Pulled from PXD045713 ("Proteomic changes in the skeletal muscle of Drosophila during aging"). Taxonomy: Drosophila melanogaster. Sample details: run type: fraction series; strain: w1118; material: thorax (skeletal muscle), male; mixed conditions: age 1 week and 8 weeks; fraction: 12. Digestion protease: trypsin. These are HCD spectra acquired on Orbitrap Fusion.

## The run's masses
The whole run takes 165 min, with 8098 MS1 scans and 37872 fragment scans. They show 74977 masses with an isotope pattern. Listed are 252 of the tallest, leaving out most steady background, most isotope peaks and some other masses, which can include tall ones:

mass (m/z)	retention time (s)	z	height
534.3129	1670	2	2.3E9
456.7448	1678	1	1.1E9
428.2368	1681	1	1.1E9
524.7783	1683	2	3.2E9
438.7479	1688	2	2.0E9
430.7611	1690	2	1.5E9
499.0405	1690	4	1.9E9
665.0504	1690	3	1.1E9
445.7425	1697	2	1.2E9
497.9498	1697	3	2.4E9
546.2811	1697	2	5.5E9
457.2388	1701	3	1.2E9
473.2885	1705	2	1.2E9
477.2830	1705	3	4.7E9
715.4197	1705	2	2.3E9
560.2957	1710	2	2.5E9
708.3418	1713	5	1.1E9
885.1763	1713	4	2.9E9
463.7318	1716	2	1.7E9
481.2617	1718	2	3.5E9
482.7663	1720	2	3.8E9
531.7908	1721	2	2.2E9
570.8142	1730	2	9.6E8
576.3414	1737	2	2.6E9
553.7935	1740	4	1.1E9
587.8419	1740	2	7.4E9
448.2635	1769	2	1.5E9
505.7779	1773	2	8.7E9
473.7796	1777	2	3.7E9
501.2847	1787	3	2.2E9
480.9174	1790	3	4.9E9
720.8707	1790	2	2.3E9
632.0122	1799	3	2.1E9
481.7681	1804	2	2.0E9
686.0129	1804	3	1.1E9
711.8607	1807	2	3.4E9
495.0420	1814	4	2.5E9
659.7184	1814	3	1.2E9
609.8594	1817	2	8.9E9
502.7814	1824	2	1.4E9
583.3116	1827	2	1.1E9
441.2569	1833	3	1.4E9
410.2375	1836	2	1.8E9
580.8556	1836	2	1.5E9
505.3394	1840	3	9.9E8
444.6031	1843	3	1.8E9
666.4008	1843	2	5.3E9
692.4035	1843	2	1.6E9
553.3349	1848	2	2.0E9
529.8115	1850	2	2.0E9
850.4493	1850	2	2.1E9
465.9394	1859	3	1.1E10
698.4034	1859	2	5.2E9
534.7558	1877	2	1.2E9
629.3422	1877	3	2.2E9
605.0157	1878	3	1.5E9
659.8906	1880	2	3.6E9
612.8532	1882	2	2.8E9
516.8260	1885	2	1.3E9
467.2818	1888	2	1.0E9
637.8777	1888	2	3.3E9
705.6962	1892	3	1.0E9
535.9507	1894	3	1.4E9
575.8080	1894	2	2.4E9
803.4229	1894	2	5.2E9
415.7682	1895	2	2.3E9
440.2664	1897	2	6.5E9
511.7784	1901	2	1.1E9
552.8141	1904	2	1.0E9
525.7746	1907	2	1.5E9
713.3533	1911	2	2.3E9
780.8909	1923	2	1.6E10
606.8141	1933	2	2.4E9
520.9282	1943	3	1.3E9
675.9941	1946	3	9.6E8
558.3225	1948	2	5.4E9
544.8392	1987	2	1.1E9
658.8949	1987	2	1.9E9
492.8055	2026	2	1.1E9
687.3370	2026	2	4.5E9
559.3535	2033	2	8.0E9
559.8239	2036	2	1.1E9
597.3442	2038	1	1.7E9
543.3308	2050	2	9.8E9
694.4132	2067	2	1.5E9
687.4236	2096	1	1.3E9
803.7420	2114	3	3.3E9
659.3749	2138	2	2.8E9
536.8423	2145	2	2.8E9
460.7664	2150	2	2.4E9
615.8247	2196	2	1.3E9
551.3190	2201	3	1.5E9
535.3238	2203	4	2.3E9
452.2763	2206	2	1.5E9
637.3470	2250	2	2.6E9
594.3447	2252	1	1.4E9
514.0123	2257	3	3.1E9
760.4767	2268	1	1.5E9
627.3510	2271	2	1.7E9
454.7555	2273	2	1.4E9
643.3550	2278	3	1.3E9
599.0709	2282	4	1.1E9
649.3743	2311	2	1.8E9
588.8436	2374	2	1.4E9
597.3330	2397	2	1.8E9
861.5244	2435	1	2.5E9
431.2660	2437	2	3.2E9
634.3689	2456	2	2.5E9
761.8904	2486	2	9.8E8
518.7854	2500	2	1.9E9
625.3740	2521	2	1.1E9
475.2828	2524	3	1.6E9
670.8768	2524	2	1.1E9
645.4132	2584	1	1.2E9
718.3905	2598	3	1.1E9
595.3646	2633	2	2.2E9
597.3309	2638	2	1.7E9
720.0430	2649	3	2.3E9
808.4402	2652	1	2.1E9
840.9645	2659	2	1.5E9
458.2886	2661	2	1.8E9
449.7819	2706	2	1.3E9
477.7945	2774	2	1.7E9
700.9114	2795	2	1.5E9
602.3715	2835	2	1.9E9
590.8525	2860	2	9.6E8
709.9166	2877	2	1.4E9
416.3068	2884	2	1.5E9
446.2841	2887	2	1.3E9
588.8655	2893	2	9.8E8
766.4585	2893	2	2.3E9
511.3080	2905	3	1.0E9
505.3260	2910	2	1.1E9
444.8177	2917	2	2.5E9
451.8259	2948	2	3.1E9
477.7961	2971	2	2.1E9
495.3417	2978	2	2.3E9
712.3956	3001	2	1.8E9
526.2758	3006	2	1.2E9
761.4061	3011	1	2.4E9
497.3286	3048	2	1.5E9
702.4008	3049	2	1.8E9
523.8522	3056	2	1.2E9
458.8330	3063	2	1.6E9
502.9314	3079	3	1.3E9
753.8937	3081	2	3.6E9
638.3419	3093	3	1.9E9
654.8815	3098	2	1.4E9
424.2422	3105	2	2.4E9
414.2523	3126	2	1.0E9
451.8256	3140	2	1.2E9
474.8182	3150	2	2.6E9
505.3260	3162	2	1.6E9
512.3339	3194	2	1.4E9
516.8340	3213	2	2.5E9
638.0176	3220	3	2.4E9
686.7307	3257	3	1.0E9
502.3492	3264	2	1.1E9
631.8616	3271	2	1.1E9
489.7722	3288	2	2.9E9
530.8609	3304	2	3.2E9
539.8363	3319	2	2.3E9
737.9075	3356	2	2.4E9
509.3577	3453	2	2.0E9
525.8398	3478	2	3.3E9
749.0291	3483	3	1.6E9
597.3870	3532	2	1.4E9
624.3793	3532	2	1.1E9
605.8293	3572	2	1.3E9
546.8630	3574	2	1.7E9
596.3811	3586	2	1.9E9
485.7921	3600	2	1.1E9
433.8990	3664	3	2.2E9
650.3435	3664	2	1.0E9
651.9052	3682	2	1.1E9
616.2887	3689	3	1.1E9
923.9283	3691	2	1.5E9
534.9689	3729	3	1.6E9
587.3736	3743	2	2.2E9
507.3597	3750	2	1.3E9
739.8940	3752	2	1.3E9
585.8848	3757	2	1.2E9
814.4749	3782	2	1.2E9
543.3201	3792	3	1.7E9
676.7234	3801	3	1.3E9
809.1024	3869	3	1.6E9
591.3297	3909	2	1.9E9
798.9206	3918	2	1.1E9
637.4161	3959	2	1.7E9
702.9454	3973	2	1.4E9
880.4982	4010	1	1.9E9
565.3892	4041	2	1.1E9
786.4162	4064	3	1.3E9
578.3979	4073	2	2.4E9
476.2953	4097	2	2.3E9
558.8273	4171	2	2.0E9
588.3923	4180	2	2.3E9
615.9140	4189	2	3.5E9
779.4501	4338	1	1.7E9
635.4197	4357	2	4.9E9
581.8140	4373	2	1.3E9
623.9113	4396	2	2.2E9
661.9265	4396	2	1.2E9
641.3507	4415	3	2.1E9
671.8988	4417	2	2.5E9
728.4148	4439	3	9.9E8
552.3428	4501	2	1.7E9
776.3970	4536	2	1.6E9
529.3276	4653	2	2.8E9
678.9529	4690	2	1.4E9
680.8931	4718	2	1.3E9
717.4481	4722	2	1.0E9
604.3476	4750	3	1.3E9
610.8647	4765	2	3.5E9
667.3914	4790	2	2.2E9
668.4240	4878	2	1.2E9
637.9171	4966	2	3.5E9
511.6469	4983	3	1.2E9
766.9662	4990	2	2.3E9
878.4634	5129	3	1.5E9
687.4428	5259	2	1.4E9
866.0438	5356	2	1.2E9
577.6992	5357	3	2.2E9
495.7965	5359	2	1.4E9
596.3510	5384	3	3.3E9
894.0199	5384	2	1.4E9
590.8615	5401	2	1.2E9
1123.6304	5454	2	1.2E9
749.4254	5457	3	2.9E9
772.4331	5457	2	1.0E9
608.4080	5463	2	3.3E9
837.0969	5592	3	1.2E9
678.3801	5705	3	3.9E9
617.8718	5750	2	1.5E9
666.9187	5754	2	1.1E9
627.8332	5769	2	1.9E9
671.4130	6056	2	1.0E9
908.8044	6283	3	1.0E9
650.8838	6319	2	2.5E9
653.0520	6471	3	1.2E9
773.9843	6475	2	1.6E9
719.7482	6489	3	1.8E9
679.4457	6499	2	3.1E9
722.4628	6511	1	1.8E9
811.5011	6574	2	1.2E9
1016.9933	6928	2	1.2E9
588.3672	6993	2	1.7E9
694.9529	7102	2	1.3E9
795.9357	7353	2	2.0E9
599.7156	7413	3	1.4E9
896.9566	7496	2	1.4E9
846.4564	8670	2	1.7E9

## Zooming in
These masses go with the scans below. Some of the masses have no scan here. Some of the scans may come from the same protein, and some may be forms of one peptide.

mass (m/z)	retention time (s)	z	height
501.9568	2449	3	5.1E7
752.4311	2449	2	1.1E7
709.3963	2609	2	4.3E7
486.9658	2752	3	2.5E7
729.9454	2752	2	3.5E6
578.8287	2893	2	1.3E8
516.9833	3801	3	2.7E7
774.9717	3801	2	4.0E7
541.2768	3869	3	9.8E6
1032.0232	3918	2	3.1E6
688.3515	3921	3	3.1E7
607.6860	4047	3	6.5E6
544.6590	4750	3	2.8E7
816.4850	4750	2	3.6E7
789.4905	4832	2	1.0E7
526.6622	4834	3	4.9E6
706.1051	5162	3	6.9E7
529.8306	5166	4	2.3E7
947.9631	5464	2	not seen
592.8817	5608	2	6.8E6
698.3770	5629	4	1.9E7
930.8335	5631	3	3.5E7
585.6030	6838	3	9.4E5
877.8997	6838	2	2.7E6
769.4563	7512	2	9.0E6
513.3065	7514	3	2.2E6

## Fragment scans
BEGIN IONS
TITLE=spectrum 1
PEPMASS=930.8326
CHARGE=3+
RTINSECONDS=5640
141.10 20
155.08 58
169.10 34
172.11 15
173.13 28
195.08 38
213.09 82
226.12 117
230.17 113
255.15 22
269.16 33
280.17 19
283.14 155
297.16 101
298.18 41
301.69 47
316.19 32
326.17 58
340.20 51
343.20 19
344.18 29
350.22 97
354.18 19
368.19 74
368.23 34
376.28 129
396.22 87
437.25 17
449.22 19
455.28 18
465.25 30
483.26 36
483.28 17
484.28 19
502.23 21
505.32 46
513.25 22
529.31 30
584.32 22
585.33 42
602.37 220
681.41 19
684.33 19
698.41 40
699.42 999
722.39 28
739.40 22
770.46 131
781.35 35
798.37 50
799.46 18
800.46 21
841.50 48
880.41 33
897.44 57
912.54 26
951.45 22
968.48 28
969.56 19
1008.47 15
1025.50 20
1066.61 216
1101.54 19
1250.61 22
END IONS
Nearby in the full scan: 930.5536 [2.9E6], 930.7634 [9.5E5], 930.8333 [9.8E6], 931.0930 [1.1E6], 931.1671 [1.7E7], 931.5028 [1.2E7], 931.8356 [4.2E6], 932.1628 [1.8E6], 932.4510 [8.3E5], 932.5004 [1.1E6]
What it could be:
1) (ac)-TSIPANLSSNNVAGAATLPGAAAPPEK(tmt) [probable]
From: non-specific serine/threonine protein kinase (fray, A0A126GUV7)
Peaks accounted for: {"141.10": "int(PA-CO)", "155.08": "int(PG)", "169.10": "int(PA)", "213.09": "b2-H2O", "226.12": "int(PGA)", "230.17": "tag ion", "280.17": "int(SIP-H2O)", "283.14": "int(PAN)", "297.16": "int(PGAA)", "298.18": "int(SIP)", "301.69": "y3(2+)", "316.19": "a3", "326.17": "b3-H2O", "344.18": "b3", "350.22": "y4(2+)", "368.19": "int(PGAAA)", "376.28": "y1", "396.22": "int(IPAN)", "465.25": "int(PGAAAP)", "483.26": "int(PANLS)", "505.32": "y2", "602.37": "y3", "681.41": "y4-H2O", "699.42": "y4", "739.40": "b7", "770.46": "y5", "841.50": "y6", "912.54": "y7", "969.56": "y8", "1066.61": "y9"}

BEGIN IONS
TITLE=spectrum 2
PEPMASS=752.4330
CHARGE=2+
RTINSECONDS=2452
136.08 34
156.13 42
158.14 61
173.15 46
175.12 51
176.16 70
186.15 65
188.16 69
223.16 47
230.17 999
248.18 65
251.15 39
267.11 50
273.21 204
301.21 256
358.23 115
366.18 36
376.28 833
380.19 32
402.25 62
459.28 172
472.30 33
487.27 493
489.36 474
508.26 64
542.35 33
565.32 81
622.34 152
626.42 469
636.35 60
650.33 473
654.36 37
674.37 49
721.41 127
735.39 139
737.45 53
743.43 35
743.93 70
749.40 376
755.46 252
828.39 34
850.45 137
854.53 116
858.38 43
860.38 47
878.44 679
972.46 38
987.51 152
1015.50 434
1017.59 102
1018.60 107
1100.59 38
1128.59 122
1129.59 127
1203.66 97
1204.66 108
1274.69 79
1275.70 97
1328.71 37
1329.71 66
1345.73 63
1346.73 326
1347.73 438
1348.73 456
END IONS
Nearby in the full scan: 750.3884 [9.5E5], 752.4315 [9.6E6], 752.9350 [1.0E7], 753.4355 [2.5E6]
What it could be:
1) (tmt)-AGEYVEHIK(tmt) [confident]
From: Maltase A1 (Mal-A1, P07190)
Peaks accounted for: {"136.08": "Imm-Y", "223.16": "int(HI-CO)", "230.17": "tag ion", "251.15": "int(HI)", "267.11": "int(EH)", "273.21": "a1", "301.21": "b1", "358.23": "b2", "366.18": "int(VEH)", "376.28": "y1", "380.19": "int(EHI)", "459.28": "a3", "487.27": "b3", "489.36": "y2", "508.26": "b7(2+)", "622.34": "a4", "626.42": "y3", "650.33": "b4", "721.41": "a5", "737.45": "y4-H2O", "743.43": "p-H2O(2+)", "749.40": "b5", "755.46": "y4", "850.45": "a6", "854.53": "y5", "878.44": "b6", "987.51": "a7", "1015.50": "b7", "1017.59": "y6", "1018.60": "y6+i", "1100.59": "a8", "1128.59": "b8", "1129.59": "b8+i", "1203.66": "y8", "1204.66": "y8+i"}

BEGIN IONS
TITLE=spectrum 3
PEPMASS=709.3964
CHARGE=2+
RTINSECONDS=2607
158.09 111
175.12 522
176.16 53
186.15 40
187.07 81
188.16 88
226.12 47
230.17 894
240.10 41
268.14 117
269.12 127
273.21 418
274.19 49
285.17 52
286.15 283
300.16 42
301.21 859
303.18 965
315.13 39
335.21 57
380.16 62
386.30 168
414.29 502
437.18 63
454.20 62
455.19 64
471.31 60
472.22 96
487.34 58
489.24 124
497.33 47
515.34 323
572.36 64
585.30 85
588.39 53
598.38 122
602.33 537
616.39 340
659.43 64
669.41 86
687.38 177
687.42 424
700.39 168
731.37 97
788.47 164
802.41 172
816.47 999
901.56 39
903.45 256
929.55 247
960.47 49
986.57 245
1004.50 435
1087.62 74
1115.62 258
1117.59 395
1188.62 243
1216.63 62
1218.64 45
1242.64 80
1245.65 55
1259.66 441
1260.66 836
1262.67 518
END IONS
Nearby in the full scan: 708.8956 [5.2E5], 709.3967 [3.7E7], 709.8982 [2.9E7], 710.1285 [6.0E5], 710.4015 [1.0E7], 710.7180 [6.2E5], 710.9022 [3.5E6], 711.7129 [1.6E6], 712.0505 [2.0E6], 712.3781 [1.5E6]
What it could be:
1) (tmt)-ALTTAELGEQR [confident]
From: RE24176p (Dmel\CG2201, Q8IMF4)
Peaks accounted for: {"158.09": "y1-NH3", "175.12": "y1", "187.07": "int(GE)", "230.17": "tag ion", "273.21": "a1", "285.17": "y2-H2O", "286.15": "y2-NH3", "300.16": "int(ELG)", "301.21": "b1", "303.18": "y2", "315.13": "int(GEQ)", "386.30": "a2", "414.29": "b2", "472.22": "y4-NH3", "487.34": "a3", "489.24": "y4", "497.33": "b3-H2O", "515.34": "b3", "585.30": "y5-NH3", "588.39": "a4", "598.38": "b4-H2O", "602.33": "y5", "616.39": "b4", "659.43": "a5", "669.41": "b5-H2O", "687.42": "b5", "700.39": "p-H2O(2+)", "731.37": "y6", "788.47": "a6", "802.41": "y7", "816.47": "b6", "901.56": "a7", "903.45": "y8", "929.55": "b7", "986.57": "b8", "1004.50": "y9", "1087.62": "a9", "1115.62": "b9", "1117.59": "y10"}

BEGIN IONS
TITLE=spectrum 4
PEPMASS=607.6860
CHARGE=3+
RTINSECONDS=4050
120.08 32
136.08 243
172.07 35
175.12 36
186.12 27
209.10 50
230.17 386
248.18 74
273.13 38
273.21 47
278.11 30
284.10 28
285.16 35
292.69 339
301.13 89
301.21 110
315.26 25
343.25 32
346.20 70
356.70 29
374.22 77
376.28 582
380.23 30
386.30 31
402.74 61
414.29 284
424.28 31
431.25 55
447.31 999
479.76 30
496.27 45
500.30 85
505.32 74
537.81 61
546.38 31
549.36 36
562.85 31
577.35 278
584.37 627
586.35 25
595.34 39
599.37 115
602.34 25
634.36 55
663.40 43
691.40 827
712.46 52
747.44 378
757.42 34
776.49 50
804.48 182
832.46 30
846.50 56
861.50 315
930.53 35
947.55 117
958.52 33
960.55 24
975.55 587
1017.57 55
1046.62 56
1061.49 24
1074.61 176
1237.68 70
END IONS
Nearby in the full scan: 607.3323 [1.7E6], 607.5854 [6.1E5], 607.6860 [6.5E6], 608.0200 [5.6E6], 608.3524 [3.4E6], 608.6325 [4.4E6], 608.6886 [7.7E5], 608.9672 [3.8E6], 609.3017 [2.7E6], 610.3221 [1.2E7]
What it could be:
1) (tmt)-ALYNLGNVYHAK(tmt) [confident]
From: Partner of Inscuteable (pins, Q9NH88)
Peaks accounted for: {"136.08": "Imm-Y", "172.07": "int(GN)", "209.10": "int(HA)", "230.17": "tag ion", "273.13": "int(YH-CO)", "273.21": "a1", "278.11": "int(YN)", "285.16": "int(NLG)", "292.69": "y3(2+)", "301.13": "int(YH)", "301.21": "b1", "374.22": "y4(2+)", "376.28": "y1", "386.30": "a2", "414.29": "b2", "447.31": "y2", "549.36": "a3", "577.35": "b3", "584.37": "y3", "663.40": "a4", "691.40": "b4", "747.44": "y4", "776.49": "a5", "804.48": "b5", "846.50": "y5", "861.50": "b6", "947.55": "a7", "958.52": "b7-NH3", "960.55": "y6", "975.55": "b7", "1017.57": "y7", "1046.62": "a8", "1074.61": "b8", "1237.68": "b9"}

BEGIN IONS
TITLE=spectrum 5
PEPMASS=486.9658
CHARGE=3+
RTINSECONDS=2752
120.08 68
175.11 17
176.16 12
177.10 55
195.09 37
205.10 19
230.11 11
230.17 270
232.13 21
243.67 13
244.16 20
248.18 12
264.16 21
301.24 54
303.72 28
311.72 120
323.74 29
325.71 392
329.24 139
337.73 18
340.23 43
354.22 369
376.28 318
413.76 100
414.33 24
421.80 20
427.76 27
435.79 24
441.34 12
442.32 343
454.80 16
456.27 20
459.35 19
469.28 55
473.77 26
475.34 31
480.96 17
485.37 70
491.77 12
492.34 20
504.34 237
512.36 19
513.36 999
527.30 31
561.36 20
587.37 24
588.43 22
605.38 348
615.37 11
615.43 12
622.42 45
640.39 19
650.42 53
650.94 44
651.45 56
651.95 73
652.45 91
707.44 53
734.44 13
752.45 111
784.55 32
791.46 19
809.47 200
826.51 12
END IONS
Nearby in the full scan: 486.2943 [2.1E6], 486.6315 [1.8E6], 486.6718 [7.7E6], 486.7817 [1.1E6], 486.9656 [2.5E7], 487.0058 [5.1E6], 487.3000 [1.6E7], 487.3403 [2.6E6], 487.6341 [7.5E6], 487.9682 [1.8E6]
What it could be:
1) (tmt)-VLAHGFTQK(tmt) [confident]
From: Glutathione synthetase (Gss2, Q86B44)
Peaks accounted for: {"120.08": "Imm-F", "177.10": "int(GF-CO)", "195.09": "int(HG)", "205.10": "int(GF)", "230.11": "int(TQ)", "230.17": "tag ion", "244.16": "y2-NH3(2+)", "301.24": "a1", "325.71": "b4(2+)", "329.24": "b1", "354.22": "b5(2+)", "376.28": "y1", "414.33": "a2", "427.76": "b6(2+)", "442.32": "b2", "469.28": "b7-H2O(2+)", "473.77": "y6(2+)", "480.96": "p-H2O(3+)", "485.37": "a3", "504.34": "y2", "513.36": "b3", "587.37": "y3-H2O", "605.38": "y3", "622.42": "a4", "650.42": "b4", "707.44": "b5", "734.44": "y4-H2O", "752.45": "y4", "791.46": "y5-H2O", "809.47": "y5"}

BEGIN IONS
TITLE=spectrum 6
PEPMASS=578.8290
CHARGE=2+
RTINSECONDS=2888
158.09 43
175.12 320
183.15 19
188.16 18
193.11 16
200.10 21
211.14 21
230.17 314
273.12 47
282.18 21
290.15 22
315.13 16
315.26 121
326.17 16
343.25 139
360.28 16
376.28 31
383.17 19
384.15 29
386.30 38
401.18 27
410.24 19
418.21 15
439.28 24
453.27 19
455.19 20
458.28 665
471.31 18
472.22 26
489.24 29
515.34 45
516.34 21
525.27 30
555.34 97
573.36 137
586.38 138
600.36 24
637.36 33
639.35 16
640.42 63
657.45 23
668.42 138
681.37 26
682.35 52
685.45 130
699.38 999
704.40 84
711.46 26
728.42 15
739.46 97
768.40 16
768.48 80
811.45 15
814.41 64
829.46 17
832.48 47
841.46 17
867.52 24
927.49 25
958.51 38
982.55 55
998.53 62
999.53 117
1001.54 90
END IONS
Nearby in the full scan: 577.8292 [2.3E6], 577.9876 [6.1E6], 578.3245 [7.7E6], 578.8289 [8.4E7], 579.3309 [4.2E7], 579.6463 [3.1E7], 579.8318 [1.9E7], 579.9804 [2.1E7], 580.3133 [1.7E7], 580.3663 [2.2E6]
What it could be:
1) (tmt)-IDPLAQDR [confident]
From: Contactin (Cont, Q9VN14)
Peaks accounted for: {"158.09": "y1-NH3", "175.12": "y1", "183.15": "int(PL-CO)", "200.10": "int(AQ)", "211.14": "int(PL)", "230.17": "tag ion", "273.12": "y2-NH3", "282.18": "int(PLA)", "290.15": "y2", "315.13": "int(AQD)", "315.26": "a1", "326.17": "int(DPL)", "343.25": "b1", "401.18": "y3-NH3", "410.24": "int(PLAQ)", "418.21": "y3", "458.28": "b2", "472.22": "y4-NH3", "489.24": "y4", "525.27": "int(PLAQD)", "555.34": "b3", "640.42": "a4", "668.42": "b4", "681.37": "y6-H2O", "682.35": "y6-NH3", "699.38": "y6", "711.46": "a5", "739.46": "b5", "814.41": "y7", "867.52": "b6", "982.55": "b7"}

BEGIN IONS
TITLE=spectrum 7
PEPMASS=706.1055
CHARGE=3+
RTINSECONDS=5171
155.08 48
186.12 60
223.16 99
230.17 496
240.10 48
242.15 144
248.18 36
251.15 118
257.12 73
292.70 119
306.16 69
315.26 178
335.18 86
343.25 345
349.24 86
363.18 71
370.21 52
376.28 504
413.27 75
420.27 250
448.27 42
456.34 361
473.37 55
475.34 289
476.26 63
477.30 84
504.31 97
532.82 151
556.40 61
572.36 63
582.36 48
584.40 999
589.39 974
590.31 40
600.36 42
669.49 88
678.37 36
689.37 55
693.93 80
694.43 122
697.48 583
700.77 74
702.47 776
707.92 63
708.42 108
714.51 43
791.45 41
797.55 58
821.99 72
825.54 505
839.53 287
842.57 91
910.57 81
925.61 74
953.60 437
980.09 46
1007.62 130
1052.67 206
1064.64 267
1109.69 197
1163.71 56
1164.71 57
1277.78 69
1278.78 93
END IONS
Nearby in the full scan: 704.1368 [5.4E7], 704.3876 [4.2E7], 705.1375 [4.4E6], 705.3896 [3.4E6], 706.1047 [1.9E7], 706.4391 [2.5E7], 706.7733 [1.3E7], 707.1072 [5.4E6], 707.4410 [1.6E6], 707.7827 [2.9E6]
What it could be:
1) (tmt)-IIQIQQVGPAHLNVK(tmt) [confident]
From: Heat shock protein 26 (Hsp26, P02517)
Peaks accounted for: {"155.08": "int(GP)", "223.16": "int(HL-CO)", "230.17": "tag ion", "242.15": "int(IQ)", "251.15": "int(HL)", "257.12": "int(QQ)", "306.16": "int(PAH)", "315.26": "a1", "343.25": "b1", "363.18": "int(GPAH)", "370.21": "int(QIQ)", "376.28": "y1", "420.27": "y5(2+)", "456.34": "b2", "475.34": "y2", "504.31": "y7(2+)", "532.82": "y8(2+)", "556.40": "a3", "572.36": "y3-NH3", "582.36": "y9(2+)", "584.40": "b3", "589.39": "y3", "669.49": "a4", "697.48": "b4", "702.47": "y4", "707.92": "b11(2+)", "708.42": "b11(2+)+i", "797.55": "a5", "825.54": "b5", "839.53": "y5", "910.57": "y6", "925.61": "a6", "953.60": "b6", "1007.62": "y7", "1052.67": "b7", "1064.64": "y8", "1109.69": "b8", "1163.71": "y9", "1164.71": "y9+i", "1277.78": "b10", "1278.78": "b10+i"}

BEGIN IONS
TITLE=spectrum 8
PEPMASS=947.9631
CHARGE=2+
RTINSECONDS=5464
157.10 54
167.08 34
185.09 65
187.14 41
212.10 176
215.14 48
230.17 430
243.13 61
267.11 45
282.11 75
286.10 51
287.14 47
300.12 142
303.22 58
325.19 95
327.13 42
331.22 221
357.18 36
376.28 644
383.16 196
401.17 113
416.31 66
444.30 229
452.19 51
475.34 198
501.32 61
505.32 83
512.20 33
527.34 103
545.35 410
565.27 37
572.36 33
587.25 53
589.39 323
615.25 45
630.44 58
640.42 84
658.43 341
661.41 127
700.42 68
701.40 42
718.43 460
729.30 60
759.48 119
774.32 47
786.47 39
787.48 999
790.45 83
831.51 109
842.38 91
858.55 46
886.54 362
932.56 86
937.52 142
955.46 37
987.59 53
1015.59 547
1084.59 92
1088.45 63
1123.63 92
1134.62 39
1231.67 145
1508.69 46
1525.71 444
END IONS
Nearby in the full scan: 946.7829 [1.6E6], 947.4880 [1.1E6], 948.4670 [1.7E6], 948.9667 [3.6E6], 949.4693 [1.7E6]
What it could be:
1) (ac)-MLENGSHFFEGVEK(tmt) [probable]
From: S-adenosylmethionine decarboxylase proenzyme (SamDC, P91931)
Peaks accounted for: {"230.17": "tag ion", "287.14": "b2", "376.28": "y1", "505.32": "y2", "587.25": "b5", "661.41": "y4", "790.45": "y5", "937.52": "y6", "1084.59": "y7", "1088.45": "b9-NH3"}

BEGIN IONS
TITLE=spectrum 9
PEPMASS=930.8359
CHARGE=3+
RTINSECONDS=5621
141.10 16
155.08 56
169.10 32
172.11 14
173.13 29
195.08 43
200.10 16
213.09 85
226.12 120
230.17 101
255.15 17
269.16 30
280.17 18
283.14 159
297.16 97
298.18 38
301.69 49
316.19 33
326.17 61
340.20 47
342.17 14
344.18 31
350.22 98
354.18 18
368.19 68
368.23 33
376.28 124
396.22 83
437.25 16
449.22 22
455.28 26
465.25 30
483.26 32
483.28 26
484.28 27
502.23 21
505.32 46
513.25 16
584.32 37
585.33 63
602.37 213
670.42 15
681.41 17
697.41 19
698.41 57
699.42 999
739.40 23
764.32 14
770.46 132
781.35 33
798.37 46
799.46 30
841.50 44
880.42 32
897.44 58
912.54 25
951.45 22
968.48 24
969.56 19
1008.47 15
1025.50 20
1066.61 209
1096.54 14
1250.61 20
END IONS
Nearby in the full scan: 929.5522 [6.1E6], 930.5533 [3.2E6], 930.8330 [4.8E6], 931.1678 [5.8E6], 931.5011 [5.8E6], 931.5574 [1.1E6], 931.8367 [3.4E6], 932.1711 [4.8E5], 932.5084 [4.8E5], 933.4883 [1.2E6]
Same precursor as scan 1 and at about the same time. The peaks in common include that scan's y3(2+), y4, y4(2+), y5, y6, y7, y8 and y9.
What it could be:
1) (ac)-TSIPANLSSNNVAGAATLPGAAAPPEK(tmt) [probable]
From: non-specific serine/threonine protein kinase (fray, A0A126GUV7)
Peaks accounted for: {"141.10": "int(PA-CO)", "155.08": "int(PG)", "169.10": "int(PA)", "200.10": "int(AGA)", "213.09": "b2-H2O", "226.12": "int(PGA)", "230.17": "tag ion", "280.17": "int(SIP-H2O)", "283.14": "int(PAN)", "297.16": "int(PGAA)", "298.18": "int(SIP)", "301.69": "y3(2+)", "316.19": "a3", "326.17": "b3-H2O", "344.18": "b3", "350.22": "y4(2+)", "368.19": "int(PGAAA)", "376.28": "y1", "396.22": "int(IPAN)", "465.25": "int(PGAAAP)", "483.26": "int(PANLS)", "505.32": "y2", "602.37": "y3", "681.41": "y4-H2O", "699.42": "y4", "739.40": "b7", "770.46": "y5", "841.50": "y6", "912.54": "y7", "969.56": "y8", "1066.61": "y9"}

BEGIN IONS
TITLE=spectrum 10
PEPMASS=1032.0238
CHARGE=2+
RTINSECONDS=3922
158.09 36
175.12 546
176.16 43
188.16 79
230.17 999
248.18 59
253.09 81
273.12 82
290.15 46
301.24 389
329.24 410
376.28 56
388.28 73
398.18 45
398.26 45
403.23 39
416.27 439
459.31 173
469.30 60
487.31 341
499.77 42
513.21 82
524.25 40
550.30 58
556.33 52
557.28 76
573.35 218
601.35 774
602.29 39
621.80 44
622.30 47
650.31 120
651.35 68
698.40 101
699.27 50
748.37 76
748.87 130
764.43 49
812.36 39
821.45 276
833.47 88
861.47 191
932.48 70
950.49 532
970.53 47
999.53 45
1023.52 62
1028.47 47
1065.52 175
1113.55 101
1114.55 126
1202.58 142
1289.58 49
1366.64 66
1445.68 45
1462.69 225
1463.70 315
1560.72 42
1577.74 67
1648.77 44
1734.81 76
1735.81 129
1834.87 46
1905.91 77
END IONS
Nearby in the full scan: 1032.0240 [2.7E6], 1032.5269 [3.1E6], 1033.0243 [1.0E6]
What it could be:
1) (tmt)-VSANPYHDEGLTFIDR [confident]
From: FI16621p1 (CG30005-RA, H0RNE2)
Peaks accounted for: {"158.09": "y1-NH3", "175.12": "y1", "230.17": "tag ion", "253.09": "int(HD)", "273.12": "y2-NH3", "290.15": "y2", "301.24": "a1", "329.24": "b1", "388.28": "a2", "398.18": "int(PYH)", "398.26": "b2-H2O", "403.23": "y3", "416.27": "b2", "459.31": "a3", "469.30": "b3-H2O", "487.31": "b3", "513.21": "int(PYHD)", "550.30": "y4", "557.28": "b8(2+)", "573.35": "a4", "601.35": "b4", "621.80": "b9(2+)", "622.30": "b9(2+)+i", "650.31": "b10(2+)", "651.35": "y5", "698.40": "b5", "699.27": "int(PYHDEG)", "748.37": "b12-H2O(2+)", "748.87": "b12-H2O(2+)+i", "764.43": "y6", "821.45": "y7", "833.47": "a6", "861.47": "b6", "932.48": "y8-H2O", "950.49": "y8", "1023.52": "p-NH3(2+)", "1065.52": "y9", "1113.55": "b8", "1114.55": "b8+i", "1202.58": "y10", "1445.68": "y12-NH3", "1462.69": "y12", "1463.70": "y12+i", "1734.81": "y15", "1735.81": "y15+i"}

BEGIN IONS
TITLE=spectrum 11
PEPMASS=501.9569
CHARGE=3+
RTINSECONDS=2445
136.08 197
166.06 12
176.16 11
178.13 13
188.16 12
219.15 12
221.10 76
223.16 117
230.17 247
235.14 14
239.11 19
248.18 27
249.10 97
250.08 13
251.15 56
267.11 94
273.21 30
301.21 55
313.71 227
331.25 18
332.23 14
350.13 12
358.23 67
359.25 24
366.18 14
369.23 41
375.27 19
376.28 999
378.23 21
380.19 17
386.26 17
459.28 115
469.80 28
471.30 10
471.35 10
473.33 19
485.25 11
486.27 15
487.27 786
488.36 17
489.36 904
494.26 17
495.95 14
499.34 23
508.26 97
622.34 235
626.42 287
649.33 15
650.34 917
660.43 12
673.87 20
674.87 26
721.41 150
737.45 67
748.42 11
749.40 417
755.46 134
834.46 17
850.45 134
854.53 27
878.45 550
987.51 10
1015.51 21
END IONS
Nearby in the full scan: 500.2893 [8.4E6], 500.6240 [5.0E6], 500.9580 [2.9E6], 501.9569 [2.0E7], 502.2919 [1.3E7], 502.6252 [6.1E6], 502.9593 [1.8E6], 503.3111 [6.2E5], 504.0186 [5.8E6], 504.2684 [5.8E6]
The same neutral mass as scan 2, at another charge and at about the same time. The peaks in common include scan 2's b6, b7, b7(2+), y1, y2, y3, y4 and y5.
What it could be:
1) (tmt)-AGEYVEHIK(tmt) [confident]
From: Maltase A1 (Mal-A1, P07190)
Peaks accounted for: {"136.08": "Imm-Y", "223.16": "int(HI-CO)", "230.17": "tag ion", "239.11": "int(EH-CO)", "249.10": "int(EH-H2O)", "251.15": "int(HI)", "267.11": "int(EH)", "273.21": "a1", "301.21": "b1", "313.71": "y3(2+)", "350.13": "int(GEY)", "358.23": "b2", "359.25": "y1-NH3", "366.18": "int(VEH)", "369.23": "y4-H2O(2+)", "376.28": "y1", "378.23": "y4(2+)", "380.19": "int(EHI)", "459.28": "a3", "471.35": "y2-H2O", "487.27": "b3", "489.36": "y2", "495.95": "p-H2O(3+)", "508.26": "b7(2+)", "622.34": "a4", "626.42": "y3", "650.34": "b4", "721.41": "a5", "737.45": "y4-H2O", "749.40": "b5", "755.46": "y4", "850.45": "a6", "854.53": "y5", "878.45": "b6", "987.51": "a7", "1015.51": "b7"}

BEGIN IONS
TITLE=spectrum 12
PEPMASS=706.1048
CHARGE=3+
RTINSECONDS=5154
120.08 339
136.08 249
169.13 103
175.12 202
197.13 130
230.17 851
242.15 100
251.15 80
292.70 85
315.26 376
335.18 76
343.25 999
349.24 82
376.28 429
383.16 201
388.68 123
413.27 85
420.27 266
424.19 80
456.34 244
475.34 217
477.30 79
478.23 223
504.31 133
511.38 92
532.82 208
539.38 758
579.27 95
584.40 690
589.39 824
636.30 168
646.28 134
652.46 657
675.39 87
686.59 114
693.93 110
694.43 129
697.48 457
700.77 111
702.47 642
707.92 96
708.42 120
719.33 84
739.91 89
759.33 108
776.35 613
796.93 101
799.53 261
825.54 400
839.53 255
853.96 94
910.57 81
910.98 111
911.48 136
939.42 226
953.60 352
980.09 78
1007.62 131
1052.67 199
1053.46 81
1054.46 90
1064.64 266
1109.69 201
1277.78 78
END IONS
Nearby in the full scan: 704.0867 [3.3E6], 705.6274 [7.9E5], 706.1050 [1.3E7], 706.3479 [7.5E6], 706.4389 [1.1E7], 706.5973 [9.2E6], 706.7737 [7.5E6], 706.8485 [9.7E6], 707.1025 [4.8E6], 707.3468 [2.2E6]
Same precursor as scan 7 and at about the same time. Shared peaks include scan 7's y4, y5, y5(2+), y6, y7, y7(2+), y8 and y8(2+).
What it could be:
1) (tmt)-IIQIQQVGPAHLNVK(tmt) [confident]
From: Heat shock protein 26 (Hsp26, P02517)
Peaks accounted for: {"230.17": "tag ion", "242.15": "int(IQ)", "251.15": "int(HL)", "315.26": "a1", "343.25": "b1", "376.28": "y1", "420.27": "y5(2+)", "456.34": "b2", "475.34": "y2", "504.31": "y7(2+)", "532.82": "y8(2+)", "584.40": "b3", "589.39": "y3", "697.48": "b4", "702.47": "y4", "707.92": "b11(2+)", "708.42": "b11(2+)+i", "825.54": "b5", "839.53": "y5", "910.57": "y6", "953.60": "b6", "1007.62": "y7", "1052.67": "b7", "1064.64": "y8", "1109.69": "b8", "1277.78": "b10"}

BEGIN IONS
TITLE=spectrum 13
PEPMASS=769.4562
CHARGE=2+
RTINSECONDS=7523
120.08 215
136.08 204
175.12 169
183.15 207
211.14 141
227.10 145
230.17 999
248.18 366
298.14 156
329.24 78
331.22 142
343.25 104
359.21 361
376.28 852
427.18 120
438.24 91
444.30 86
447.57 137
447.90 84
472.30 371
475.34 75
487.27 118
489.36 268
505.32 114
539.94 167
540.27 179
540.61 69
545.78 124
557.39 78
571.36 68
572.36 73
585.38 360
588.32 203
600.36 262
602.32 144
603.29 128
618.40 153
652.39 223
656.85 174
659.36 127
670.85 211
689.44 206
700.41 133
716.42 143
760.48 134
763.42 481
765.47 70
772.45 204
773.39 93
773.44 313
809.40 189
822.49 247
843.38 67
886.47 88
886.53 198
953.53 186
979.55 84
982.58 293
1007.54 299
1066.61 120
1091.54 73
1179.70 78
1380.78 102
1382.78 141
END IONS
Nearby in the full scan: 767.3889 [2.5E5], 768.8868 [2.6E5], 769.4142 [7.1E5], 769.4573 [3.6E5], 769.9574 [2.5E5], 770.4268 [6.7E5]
What it could be:
1) (tmt)-ELLMGIFEK(tmt) [confident]
From: ATP-dependent RNA helicase me31b (me31B, P23128)
Peaks accounted for: {"120.08": "Imm-F", "230.17": "tag ion", "331.22": "a1", "359.21": "b1", "376.28": "y1", "444.30": "a2", "472.30": "b2", "505.32": "y2", "557.39": "a3", "585.38": "b3", "652.39": "y3", "716.42": "b4", "765.47": "y4", "773.44": "b5", "822.49": "y5", "886.53": "b6", "953.53": "y6", "1066.61": "y7", "1179.70": "y8"}

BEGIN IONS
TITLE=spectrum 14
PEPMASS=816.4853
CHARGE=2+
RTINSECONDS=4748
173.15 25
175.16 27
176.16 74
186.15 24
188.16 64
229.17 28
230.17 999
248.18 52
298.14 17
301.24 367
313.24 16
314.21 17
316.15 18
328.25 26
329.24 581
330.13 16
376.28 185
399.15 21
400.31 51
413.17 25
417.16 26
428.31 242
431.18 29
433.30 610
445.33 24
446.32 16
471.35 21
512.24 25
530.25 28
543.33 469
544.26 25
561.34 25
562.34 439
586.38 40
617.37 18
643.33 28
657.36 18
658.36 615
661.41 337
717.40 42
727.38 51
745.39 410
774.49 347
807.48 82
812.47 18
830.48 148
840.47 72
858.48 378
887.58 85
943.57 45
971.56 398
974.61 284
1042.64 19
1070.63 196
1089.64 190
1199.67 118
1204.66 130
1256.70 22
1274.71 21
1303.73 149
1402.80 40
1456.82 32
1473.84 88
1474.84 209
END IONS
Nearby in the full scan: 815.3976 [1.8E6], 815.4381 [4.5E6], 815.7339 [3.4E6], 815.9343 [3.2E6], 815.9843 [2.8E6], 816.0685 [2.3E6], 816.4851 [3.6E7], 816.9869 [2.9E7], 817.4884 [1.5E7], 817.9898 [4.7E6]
What it could be:
1) (tmt)-VVDDSILVEGK(tmt) [confident]
From: Heat shock protein 26 (Hsp26, P02517)
Peaks accounted for: {"230.17": "tag ion", "298.14": "int(DSI-H2O)", "301.24": "a1", "314.21": "int(SIL)", "316.15": "int(DSI)", "329.24": "b1", "330.13": "int(VDD)", "376.28": "y1", "400.31": "a2", "417.16": "int(VDDS)", "428.31": "b2", "431.18": "int(DDSI)", "433.30": "y2", "543.33": "b3", "562.34": "y3", "658.36": "b4", "661.41": "y4", "717.40": "a5", "727.38": "b5-H2O", "745.39": "b5", "774.49": "y5", "807.48": "p-H2O(2+)", "830.48": "a6", "840.47": "b6-H2O", "858.48": "b6", "887.58": "y6", "943.57": "a7", "971.56": "b7", "974.61": "y7", "1042.64": "a8", "1070.63": "b8", "1089.64": "y8", "1199.67": "b9", "1204.66": "y9", "1256.70": "b10", "1303.73": "y10"}

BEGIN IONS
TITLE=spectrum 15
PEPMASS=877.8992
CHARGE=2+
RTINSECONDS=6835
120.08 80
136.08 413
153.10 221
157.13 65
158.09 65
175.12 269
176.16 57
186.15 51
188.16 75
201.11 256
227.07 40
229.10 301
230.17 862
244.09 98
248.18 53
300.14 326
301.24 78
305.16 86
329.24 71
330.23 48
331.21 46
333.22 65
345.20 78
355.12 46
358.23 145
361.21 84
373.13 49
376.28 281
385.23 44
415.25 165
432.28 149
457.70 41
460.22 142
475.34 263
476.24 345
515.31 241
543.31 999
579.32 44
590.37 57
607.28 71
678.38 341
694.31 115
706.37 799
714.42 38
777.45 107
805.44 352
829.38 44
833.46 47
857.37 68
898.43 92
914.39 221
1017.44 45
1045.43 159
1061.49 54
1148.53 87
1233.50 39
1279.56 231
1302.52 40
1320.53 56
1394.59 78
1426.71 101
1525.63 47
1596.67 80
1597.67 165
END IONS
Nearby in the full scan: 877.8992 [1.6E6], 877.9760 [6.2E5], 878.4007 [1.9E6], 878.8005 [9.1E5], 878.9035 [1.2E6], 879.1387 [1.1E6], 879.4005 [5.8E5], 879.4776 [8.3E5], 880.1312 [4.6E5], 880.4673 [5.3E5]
What it could be:
1) (tmt)-MDMSYGMMGSLFR [confident]
From: GM12308p (CG32549-RA, D0IQG9)
Peaks accounted for: {"120.08": "Imm-F", "136.08": "Imm-Y", "158.09": "y1-NH3", "175.12": "y1", "230.17": "tag ion", "305.16": "y2-NH3", "333.22": "a1", "361.21": "b1", "476.24": "b2", "579.32": "y5", "607.28": "b3", "694.31": "b4", "829.38": "a5", "857.37": "b5", "898.43": "y8", "914.39": "b6", "1017.44": "a7", "1045.43": "b7", "1061.49": "y9", "1148.53": "y10", "1233.50": "b9", "1279.56": "y11", "1302.52": "b10-H2O", "1320.53": "b10", "1394.59": "y12"}

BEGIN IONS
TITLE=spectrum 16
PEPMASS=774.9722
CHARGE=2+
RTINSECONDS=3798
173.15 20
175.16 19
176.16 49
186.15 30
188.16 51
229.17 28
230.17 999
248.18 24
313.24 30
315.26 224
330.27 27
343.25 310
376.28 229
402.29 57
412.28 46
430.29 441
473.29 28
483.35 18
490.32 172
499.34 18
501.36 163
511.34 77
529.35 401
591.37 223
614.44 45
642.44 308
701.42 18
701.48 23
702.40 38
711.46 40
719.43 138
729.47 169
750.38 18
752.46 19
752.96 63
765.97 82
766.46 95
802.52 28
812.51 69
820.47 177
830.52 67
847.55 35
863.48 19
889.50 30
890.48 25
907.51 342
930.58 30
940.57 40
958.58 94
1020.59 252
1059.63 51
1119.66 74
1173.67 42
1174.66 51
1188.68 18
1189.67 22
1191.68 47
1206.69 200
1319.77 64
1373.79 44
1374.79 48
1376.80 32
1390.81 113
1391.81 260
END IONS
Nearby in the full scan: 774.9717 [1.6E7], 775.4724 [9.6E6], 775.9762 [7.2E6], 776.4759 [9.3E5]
What it could be:
1) (tmt)-LSVLSTQTNK(tmt) [confident]
From: Lethal(2) giant larvae protein (l(2)gl, P08111)
Peaks accounted for: {"230.17": "tag ion", "315.26": "a1", "343.25": "b1", "376.28": "y1", "402.29": "a2", "412.28": "b2-H2O", "430.29": "b2", "473.29": "y2-NH3", "490.32": "y2", "501.36": "a3", "511.34": "b3-H2O", "529.35": "b3", "591.37": "y3", "614.44": "a4", "642.44": "b4", "701.42": "y4-H2O", "701.48": "a5", "702.40": "y4-NH3", "711.46": "b5-H2O", "719.43": "y4", "729.47": "b5", "765.97": "p-H2O(2+)", "766.46": "p-NH3(2+)", "802.52": "a6", "812.51": "b6-H2O", "820.47": "y5", "830.52": "b6", "889.50": "y6-H2O", "890.48": "y6-NH3", "907.51": "y6", "930.58": "a7", "940.57": "b7-H2O", "958.58": "b7", "1020.59": "y7", "1059.63": "b8", "1119.66": "y8", "1173.67": "b9", "1188.68": "y9-H2O", "1189.67": "y9-NH3", "1206.69": "y9"}

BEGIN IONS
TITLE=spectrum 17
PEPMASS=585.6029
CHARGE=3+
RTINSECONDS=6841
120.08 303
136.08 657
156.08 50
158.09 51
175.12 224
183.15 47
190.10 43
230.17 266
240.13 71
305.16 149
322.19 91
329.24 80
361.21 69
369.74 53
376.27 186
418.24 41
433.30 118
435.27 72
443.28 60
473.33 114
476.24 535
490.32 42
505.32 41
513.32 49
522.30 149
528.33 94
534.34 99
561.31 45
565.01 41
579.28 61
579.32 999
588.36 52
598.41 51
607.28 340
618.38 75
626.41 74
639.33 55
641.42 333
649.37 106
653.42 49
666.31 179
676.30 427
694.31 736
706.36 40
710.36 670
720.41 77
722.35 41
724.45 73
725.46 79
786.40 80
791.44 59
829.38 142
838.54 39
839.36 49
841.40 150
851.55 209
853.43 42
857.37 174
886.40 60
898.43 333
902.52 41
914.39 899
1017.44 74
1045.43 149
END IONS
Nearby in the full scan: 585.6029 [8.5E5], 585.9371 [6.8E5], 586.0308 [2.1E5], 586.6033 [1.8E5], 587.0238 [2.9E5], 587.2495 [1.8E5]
Same neutral mass as scan 15, at another charge and at about the same time. Shared peaks include scan 15's b3, b4, b5, b6, b7, y1, y5 and y8.
What it could be:
1) (tmt)-MDMSYGMMGSLFR [confident]
From: GM12308p (CG32549-RA, D0IQG9)
Peaks accounted for: {"120.08": "Imm-F", "136.08": "Imm-Y", "158.09": "y1-NH3", "175.12": "y1", "230.17": "tag ion", "305.16": "y2-NH3", "322.19": "y2", "361.21": "b1", "418.24": "y3-NH3", "435.27": "y3", "476.24": "b2", "522.30": "y4", "561.31": "y5-H2O", "579.28": "a3", "579.32": "y5", "607.28": "b3", "666.31": "a4", "676.30": "b4-H2O", "694.31": "b4", "710.36": "y6", "829.38": "a5", "839.36": "b5-H2O", "841.40": "y7", "857.37": "b5", "886.40": "a6", "898.43": "y8", "914.39": "b6", "1017.44": "a7", "1045.43": "b7"}
Further peaks fit a co-eluting peptide: (tmt)-VPSLFEFQQQFR, charge 3, m/z 585.65; its peaks: b3 513.32, b4 626.41, y5 706.36, y6 853.43, b6 902.52

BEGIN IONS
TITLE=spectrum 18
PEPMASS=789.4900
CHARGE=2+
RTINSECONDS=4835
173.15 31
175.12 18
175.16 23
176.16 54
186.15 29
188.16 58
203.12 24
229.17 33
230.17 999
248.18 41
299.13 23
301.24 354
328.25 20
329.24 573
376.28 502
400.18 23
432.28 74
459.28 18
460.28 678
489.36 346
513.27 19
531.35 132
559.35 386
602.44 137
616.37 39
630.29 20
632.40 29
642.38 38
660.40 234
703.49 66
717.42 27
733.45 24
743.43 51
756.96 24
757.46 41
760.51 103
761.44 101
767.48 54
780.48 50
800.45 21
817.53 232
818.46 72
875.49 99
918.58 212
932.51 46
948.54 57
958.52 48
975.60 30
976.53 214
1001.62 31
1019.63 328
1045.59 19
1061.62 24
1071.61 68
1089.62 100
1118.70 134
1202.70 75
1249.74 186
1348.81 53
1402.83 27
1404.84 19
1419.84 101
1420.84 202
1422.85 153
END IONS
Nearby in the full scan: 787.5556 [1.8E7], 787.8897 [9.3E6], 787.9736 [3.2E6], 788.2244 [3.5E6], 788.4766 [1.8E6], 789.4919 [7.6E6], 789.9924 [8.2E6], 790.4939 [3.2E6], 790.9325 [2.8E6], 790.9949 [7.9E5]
What it could be:
1) (tmt)-VMVTTGGTILK(tmt) [confident]
From: ATP-dependent RNA helicase me31b (me31B, P23128)
Peaks accounted for: {"230.17": "tag ion", "301.24": "a1", "329.24": "b1", "376.28": "y1", "432.28": "a2", "460.28": "b2", "489.36": "y2", "531.35": "a3", "559.35": "b3", "602.44": "y3", "616.37": "y10-H2O(2+)", "632.40": "a4", "642.38": "b4-H2O", "660.40": "b4", "703.49": "y4", "733.45": "a5", "743.43": "b5-H2O", "760.51": "y5", "761.44": "b5", "780.48": "p-H2O(2+)", "800.45": "b6-H2O", "817.53": "y6", "818.46": "b6", "875.49": "b7", "918.58": "y7", "948.54": "a8", "958.52": "b8-H2O", "976.53": "b8", "1001.62": "y8-H2O", "1019.63": "y8", "1061.62": "a9", "1071.61": "b9-H2O", "1089.62": "b9", "1118.70": "y9", "1202.70": "b10", "1249.74": "y10"}

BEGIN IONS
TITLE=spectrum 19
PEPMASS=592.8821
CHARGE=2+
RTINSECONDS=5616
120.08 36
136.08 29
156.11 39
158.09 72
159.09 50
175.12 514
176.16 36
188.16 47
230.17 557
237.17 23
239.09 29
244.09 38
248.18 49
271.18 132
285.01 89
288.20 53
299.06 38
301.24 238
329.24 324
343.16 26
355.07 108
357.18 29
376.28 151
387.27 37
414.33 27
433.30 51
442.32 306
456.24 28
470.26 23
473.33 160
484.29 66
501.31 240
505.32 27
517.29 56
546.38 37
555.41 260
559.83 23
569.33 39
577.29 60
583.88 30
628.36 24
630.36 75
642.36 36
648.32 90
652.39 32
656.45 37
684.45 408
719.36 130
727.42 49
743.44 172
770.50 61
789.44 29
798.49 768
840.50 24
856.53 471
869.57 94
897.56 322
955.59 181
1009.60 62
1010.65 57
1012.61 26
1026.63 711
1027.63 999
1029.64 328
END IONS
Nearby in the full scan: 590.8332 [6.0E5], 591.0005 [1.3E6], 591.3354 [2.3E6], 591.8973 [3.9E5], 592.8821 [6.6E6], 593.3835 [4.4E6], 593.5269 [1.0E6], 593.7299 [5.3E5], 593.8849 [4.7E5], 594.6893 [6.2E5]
What it could be:
1) (tmt)-VLLENVIR [possible]
2) (tmt)-LVLENVIR [unlikely]
These differ by one swap of neighbours.
Peaks accounted for (best match): {"158.09": "y1-NH3", "175.12": "y1", "230.17": "tag ion", "244.09": "int(EN)", "271.18": "y2-NH3", "288.20": "y2", "301.24": "a1", "329.24": "b1", "343.16": "int(ENV)", "357.18": "int(LEN)", "387.27": "y3", "414.33": "a2", "442.32": "b2", "456.24": "int(LENV)", "470.26": "int(LLEN)", "484.29": "y4-NH3", "501.31": "y4", "555.41": "b3", "583.88": "p-H2O(2+)", "630.36": "y5", "656.45": "a4", "684.45": "b4", "743.44": "y6", "770.50": "a5", "798.49": "b5", "856.53": "y7", "869.57": "a6", "897.56": "b6", "1010.65": "b7"}

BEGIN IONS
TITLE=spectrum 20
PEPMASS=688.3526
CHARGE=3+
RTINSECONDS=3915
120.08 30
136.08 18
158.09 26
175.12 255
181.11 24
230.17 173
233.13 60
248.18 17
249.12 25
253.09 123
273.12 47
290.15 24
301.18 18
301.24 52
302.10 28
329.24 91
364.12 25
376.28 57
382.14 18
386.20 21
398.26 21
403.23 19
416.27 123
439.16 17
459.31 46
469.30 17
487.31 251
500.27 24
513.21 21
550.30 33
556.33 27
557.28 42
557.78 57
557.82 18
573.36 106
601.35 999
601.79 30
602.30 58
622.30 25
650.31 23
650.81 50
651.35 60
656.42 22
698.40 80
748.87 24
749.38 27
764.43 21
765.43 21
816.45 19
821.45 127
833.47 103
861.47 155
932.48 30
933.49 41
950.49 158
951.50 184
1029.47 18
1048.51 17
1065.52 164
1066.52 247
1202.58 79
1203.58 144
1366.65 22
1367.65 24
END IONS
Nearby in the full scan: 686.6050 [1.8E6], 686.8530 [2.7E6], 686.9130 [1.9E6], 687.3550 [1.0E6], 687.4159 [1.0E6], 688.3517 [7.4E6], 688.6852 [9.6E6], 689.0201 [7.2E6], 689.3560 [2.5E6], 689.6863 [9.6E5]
Same neutral mass as scan 10, at another charge and at about the same time. Shared peaks include that scan's y3, y4, y5, y6, y7, y8, y9 and y10.
What it could be:
1) (tmt)-VSANPYHDEGLTFIDR [confident]
From: FI16621p1 (CG30005-RA, H0RNE2)
Peaks accounted for: {"120.08": "Imm-F", "136.08": "Imm-Y", "158.09": "y1-NH3", "175.12": "y1", "230.17": "tag ion", "249.12": "int(TF)", "253.09": "int(HD)", "273.12": "y2-NH3", "290.15": "y2", "301.24": "a1", "302.10": "int(DEG)", "329.24": "b1", "364.12": "int(HDE-H2O)", "382.14": "int(HDE)", "386.20": "y3-NH3", "398.26": "b2-H2O", "403.23": "y3", "416.27": "b2", "439.16": "int(HDEG)", "459.31": "a3", "469.30": "b3-H2O", "487.31": "b3", "513.21": "int(PYHD)", "550.30": "y4", "557.28": "b8(2+)", "557.78": "b8(2+)+i", "573.36": "a4", "601.35": "b4", "601.79": "y10(2+)", "650.31": "b10(2+)", "651.35": "y5", "698.40": "b5", "764.43": "y6", "821.45": "y7", "833.47": "a6", "861.47": "b6", "932.48": "y8-H2O", "950.49": "y8", "951.50": "y8+i", "1065.52": "y9", "1202.58": "y10"}

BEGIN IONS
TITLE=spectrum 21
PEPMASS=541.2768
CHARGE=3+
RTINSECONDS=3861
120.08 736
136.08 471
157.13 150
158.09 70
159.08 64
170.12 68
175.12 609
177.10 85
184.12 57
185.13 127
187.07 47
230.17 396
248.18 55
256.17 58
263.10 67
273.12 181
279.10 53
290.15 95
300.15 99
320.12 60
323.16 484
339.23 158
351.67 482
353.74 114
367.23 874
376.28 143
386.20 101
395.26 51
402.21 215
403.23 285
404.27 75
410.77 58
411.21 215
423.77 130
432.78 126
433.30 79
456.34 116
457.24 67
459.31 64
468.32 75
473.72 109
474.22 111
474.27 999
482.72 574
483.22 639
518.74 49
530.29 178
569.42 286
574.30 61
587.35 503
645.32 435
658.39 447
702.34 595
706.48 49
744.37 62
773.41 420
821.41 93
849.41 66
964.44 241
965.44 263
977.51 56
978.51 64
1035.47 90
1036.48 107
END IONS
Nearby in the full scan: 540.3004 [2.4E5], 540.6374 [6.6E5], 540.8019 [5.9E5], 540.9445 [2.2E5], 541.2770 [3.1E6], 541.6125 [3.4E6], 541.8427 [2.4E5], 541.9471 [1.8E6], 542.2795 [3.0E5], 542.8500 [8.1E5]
What it could be:
1) (tmt)-HYDGFDALALDR [confident]
From: Trans-1,2-dihydrobenzene-1,2-diol dehydrogenase (BVRA, M9PE54)
Peaks accounted for: {"120.08": "Imm-F", "136.08": "Imm-Y", "157.13": "int(AL-CO)", "158.09": "y1-NH3", "159.08": "int(DA-CO)", "175.12": "y1", "184.12": "b1(2+)", "185.13": "int(AL)", "187.07": "int(DA)", "230.17": "tag ion", "256.17": "int(ALA)", "263.10": "int(FD)", "273.12": "y2-NH3", "279.10": "int(YD)", "290.15": "y2", "300.15": "int(DAL)", "320.12": "int(DGF)", "323.16": "b3(2+)", "339.23": "a1", "351.67": "b4(2+)", "367.23": "b1", "386.20": "y3-NH3", "403.23": "y3", "457.24": "y4-NH3", "473.72": "b6-H2O(2+)", "474.22": "b6-H2O(2+)+i", "474.27": "y4", "482.72": "b6(2+)", "483.22": "b6(2+)+i", "530.29": "b2", "587.35": "y5", "645.32": "b3", "658.39": "y6", "702.34": "b4", "773.41": "y7", "821.41": "a5", "849.41": "b5", "964.44": "b6", "965.44": "b6+i", "977.51": "y9", "978.51": "y9+i", "1035.47": "b7", "1036.48": "b7+i"}

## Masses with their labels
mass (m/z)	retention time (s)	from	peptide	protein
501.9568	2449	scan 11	(tmt)-AGEYVEHIK(tmt)	Mal-A1
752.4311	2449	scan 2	(tmt)-AGEYVEHIK(tmt)	Mal-A1
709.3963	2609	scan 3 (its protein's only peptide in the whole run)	(tmt)-ALTTAELGEQR	RE24176p (Q8IMF4) (rests on one peptide)
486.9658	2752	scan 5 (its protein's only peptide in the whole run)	(tmt)-VLAHGFTQK(tmt)	Gss2 (rests on one peptide)
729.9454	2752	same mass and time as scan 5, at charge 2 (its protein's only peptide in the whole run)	(tmt)-VLAHGFTQK(tmt)	Gss2 (rests on one peptide)
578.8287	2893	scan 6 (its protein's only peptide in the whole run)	(tmt)-IDPLAQDR	Cont (rests on one peptide)
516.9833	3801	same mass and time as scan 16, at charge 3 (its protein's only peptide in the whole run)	(tmt)-LSVLSTQTNK(tmt)	l(2)gl (rests on one peptide)
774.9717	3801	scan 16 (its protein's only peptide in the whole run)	(tmt)-LSVLSTQTNK(tmt)	l(2)gl (rests on one peptide)
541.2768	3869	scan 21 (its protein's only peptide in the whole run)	(tmt)-HYDGFDALALDR	BVRA (rests on one peptide)
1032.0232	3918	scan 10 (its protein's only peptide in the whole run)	(tmt)-VSANPYHDEGLTFIDR	FI16621p1 (H0RNE2) (rests on one peptide)
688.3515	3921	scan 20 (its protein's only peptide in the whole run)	(tmt)-VSANPYHDEGLTFIDR	FI16621p1 (H0RNE2) (rests on one peptide)
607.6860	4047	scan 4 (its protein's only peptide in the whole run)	(tmt)-ALYNLGNVYHAK(tmt)	pins (rests on one peptide)
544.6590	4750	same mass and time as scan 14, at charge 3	(tmt)-VVDDSILVEGK(tmt)	Hsp26
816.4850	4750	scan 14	(tmt)-VVDDSILVEGK(tmt)	Hsp26
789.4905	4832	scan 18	(tmt)-VMVTTGGTILK(tmt)	me31B
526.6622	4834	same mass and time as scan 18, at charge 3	(tmt)-VMVTTGGTILK(tmt)	me31B
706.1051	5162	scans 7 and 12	(tmt)-IIQIQQVGPAHLNVK(tmt)	Hsp26
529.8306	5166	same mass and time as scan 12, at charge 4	(tmt)-IIQIQQVGPAHLNVK(tmt)	Hsp26
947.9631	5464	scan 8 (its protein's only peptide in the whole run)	(ac)-MLENGSHFFEGVEK(tmt)	SamDC (rests on one peptide)
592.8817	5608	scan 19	(tmt)-VLLENVIR (uncertain)	-
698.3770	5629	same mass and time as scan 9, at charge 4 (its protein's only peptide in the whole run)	(ac)-TSIPANLSSNNVAGAATLPGAAAPPEK(tmt)	fray (rests on one peptide)
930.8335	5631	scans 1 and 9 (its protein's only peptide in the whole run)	(ac)-TSIPANLSSNNVAGAATLPGAAAPPEK(tmt)	fray (rests on one peptide)
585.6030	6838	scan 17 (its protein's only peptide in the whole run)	(tmt)-MDMSYGMMGSLFR	GM12308p (D0IQG9) (rests on one peptide)
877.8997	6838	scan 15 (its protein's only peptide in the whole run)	(tmt)-MDMSYGMMGSLFR	GM12308p (D0IQG9) (rests on one peptide)
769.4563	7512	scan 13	(tmt)-ELLMGIFEK(tmt)	me31B
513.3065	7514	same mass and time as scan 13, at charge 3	(tmt)-ELLMGIFEK(tmt)	me31B

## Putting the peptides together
- Scans 7, 12 and 14: 2 peptides of Heat shock protein 26 (Hsp26, P02517). These scans cover residues 107-117 and 175-189 of its 208 residues.
- Scans 13 and 18: 2 peptides of ATP-dependent RNA helicase me31b (me31B, P23128). These scans cover residues 68-76 and 157-167 of its 459 residues.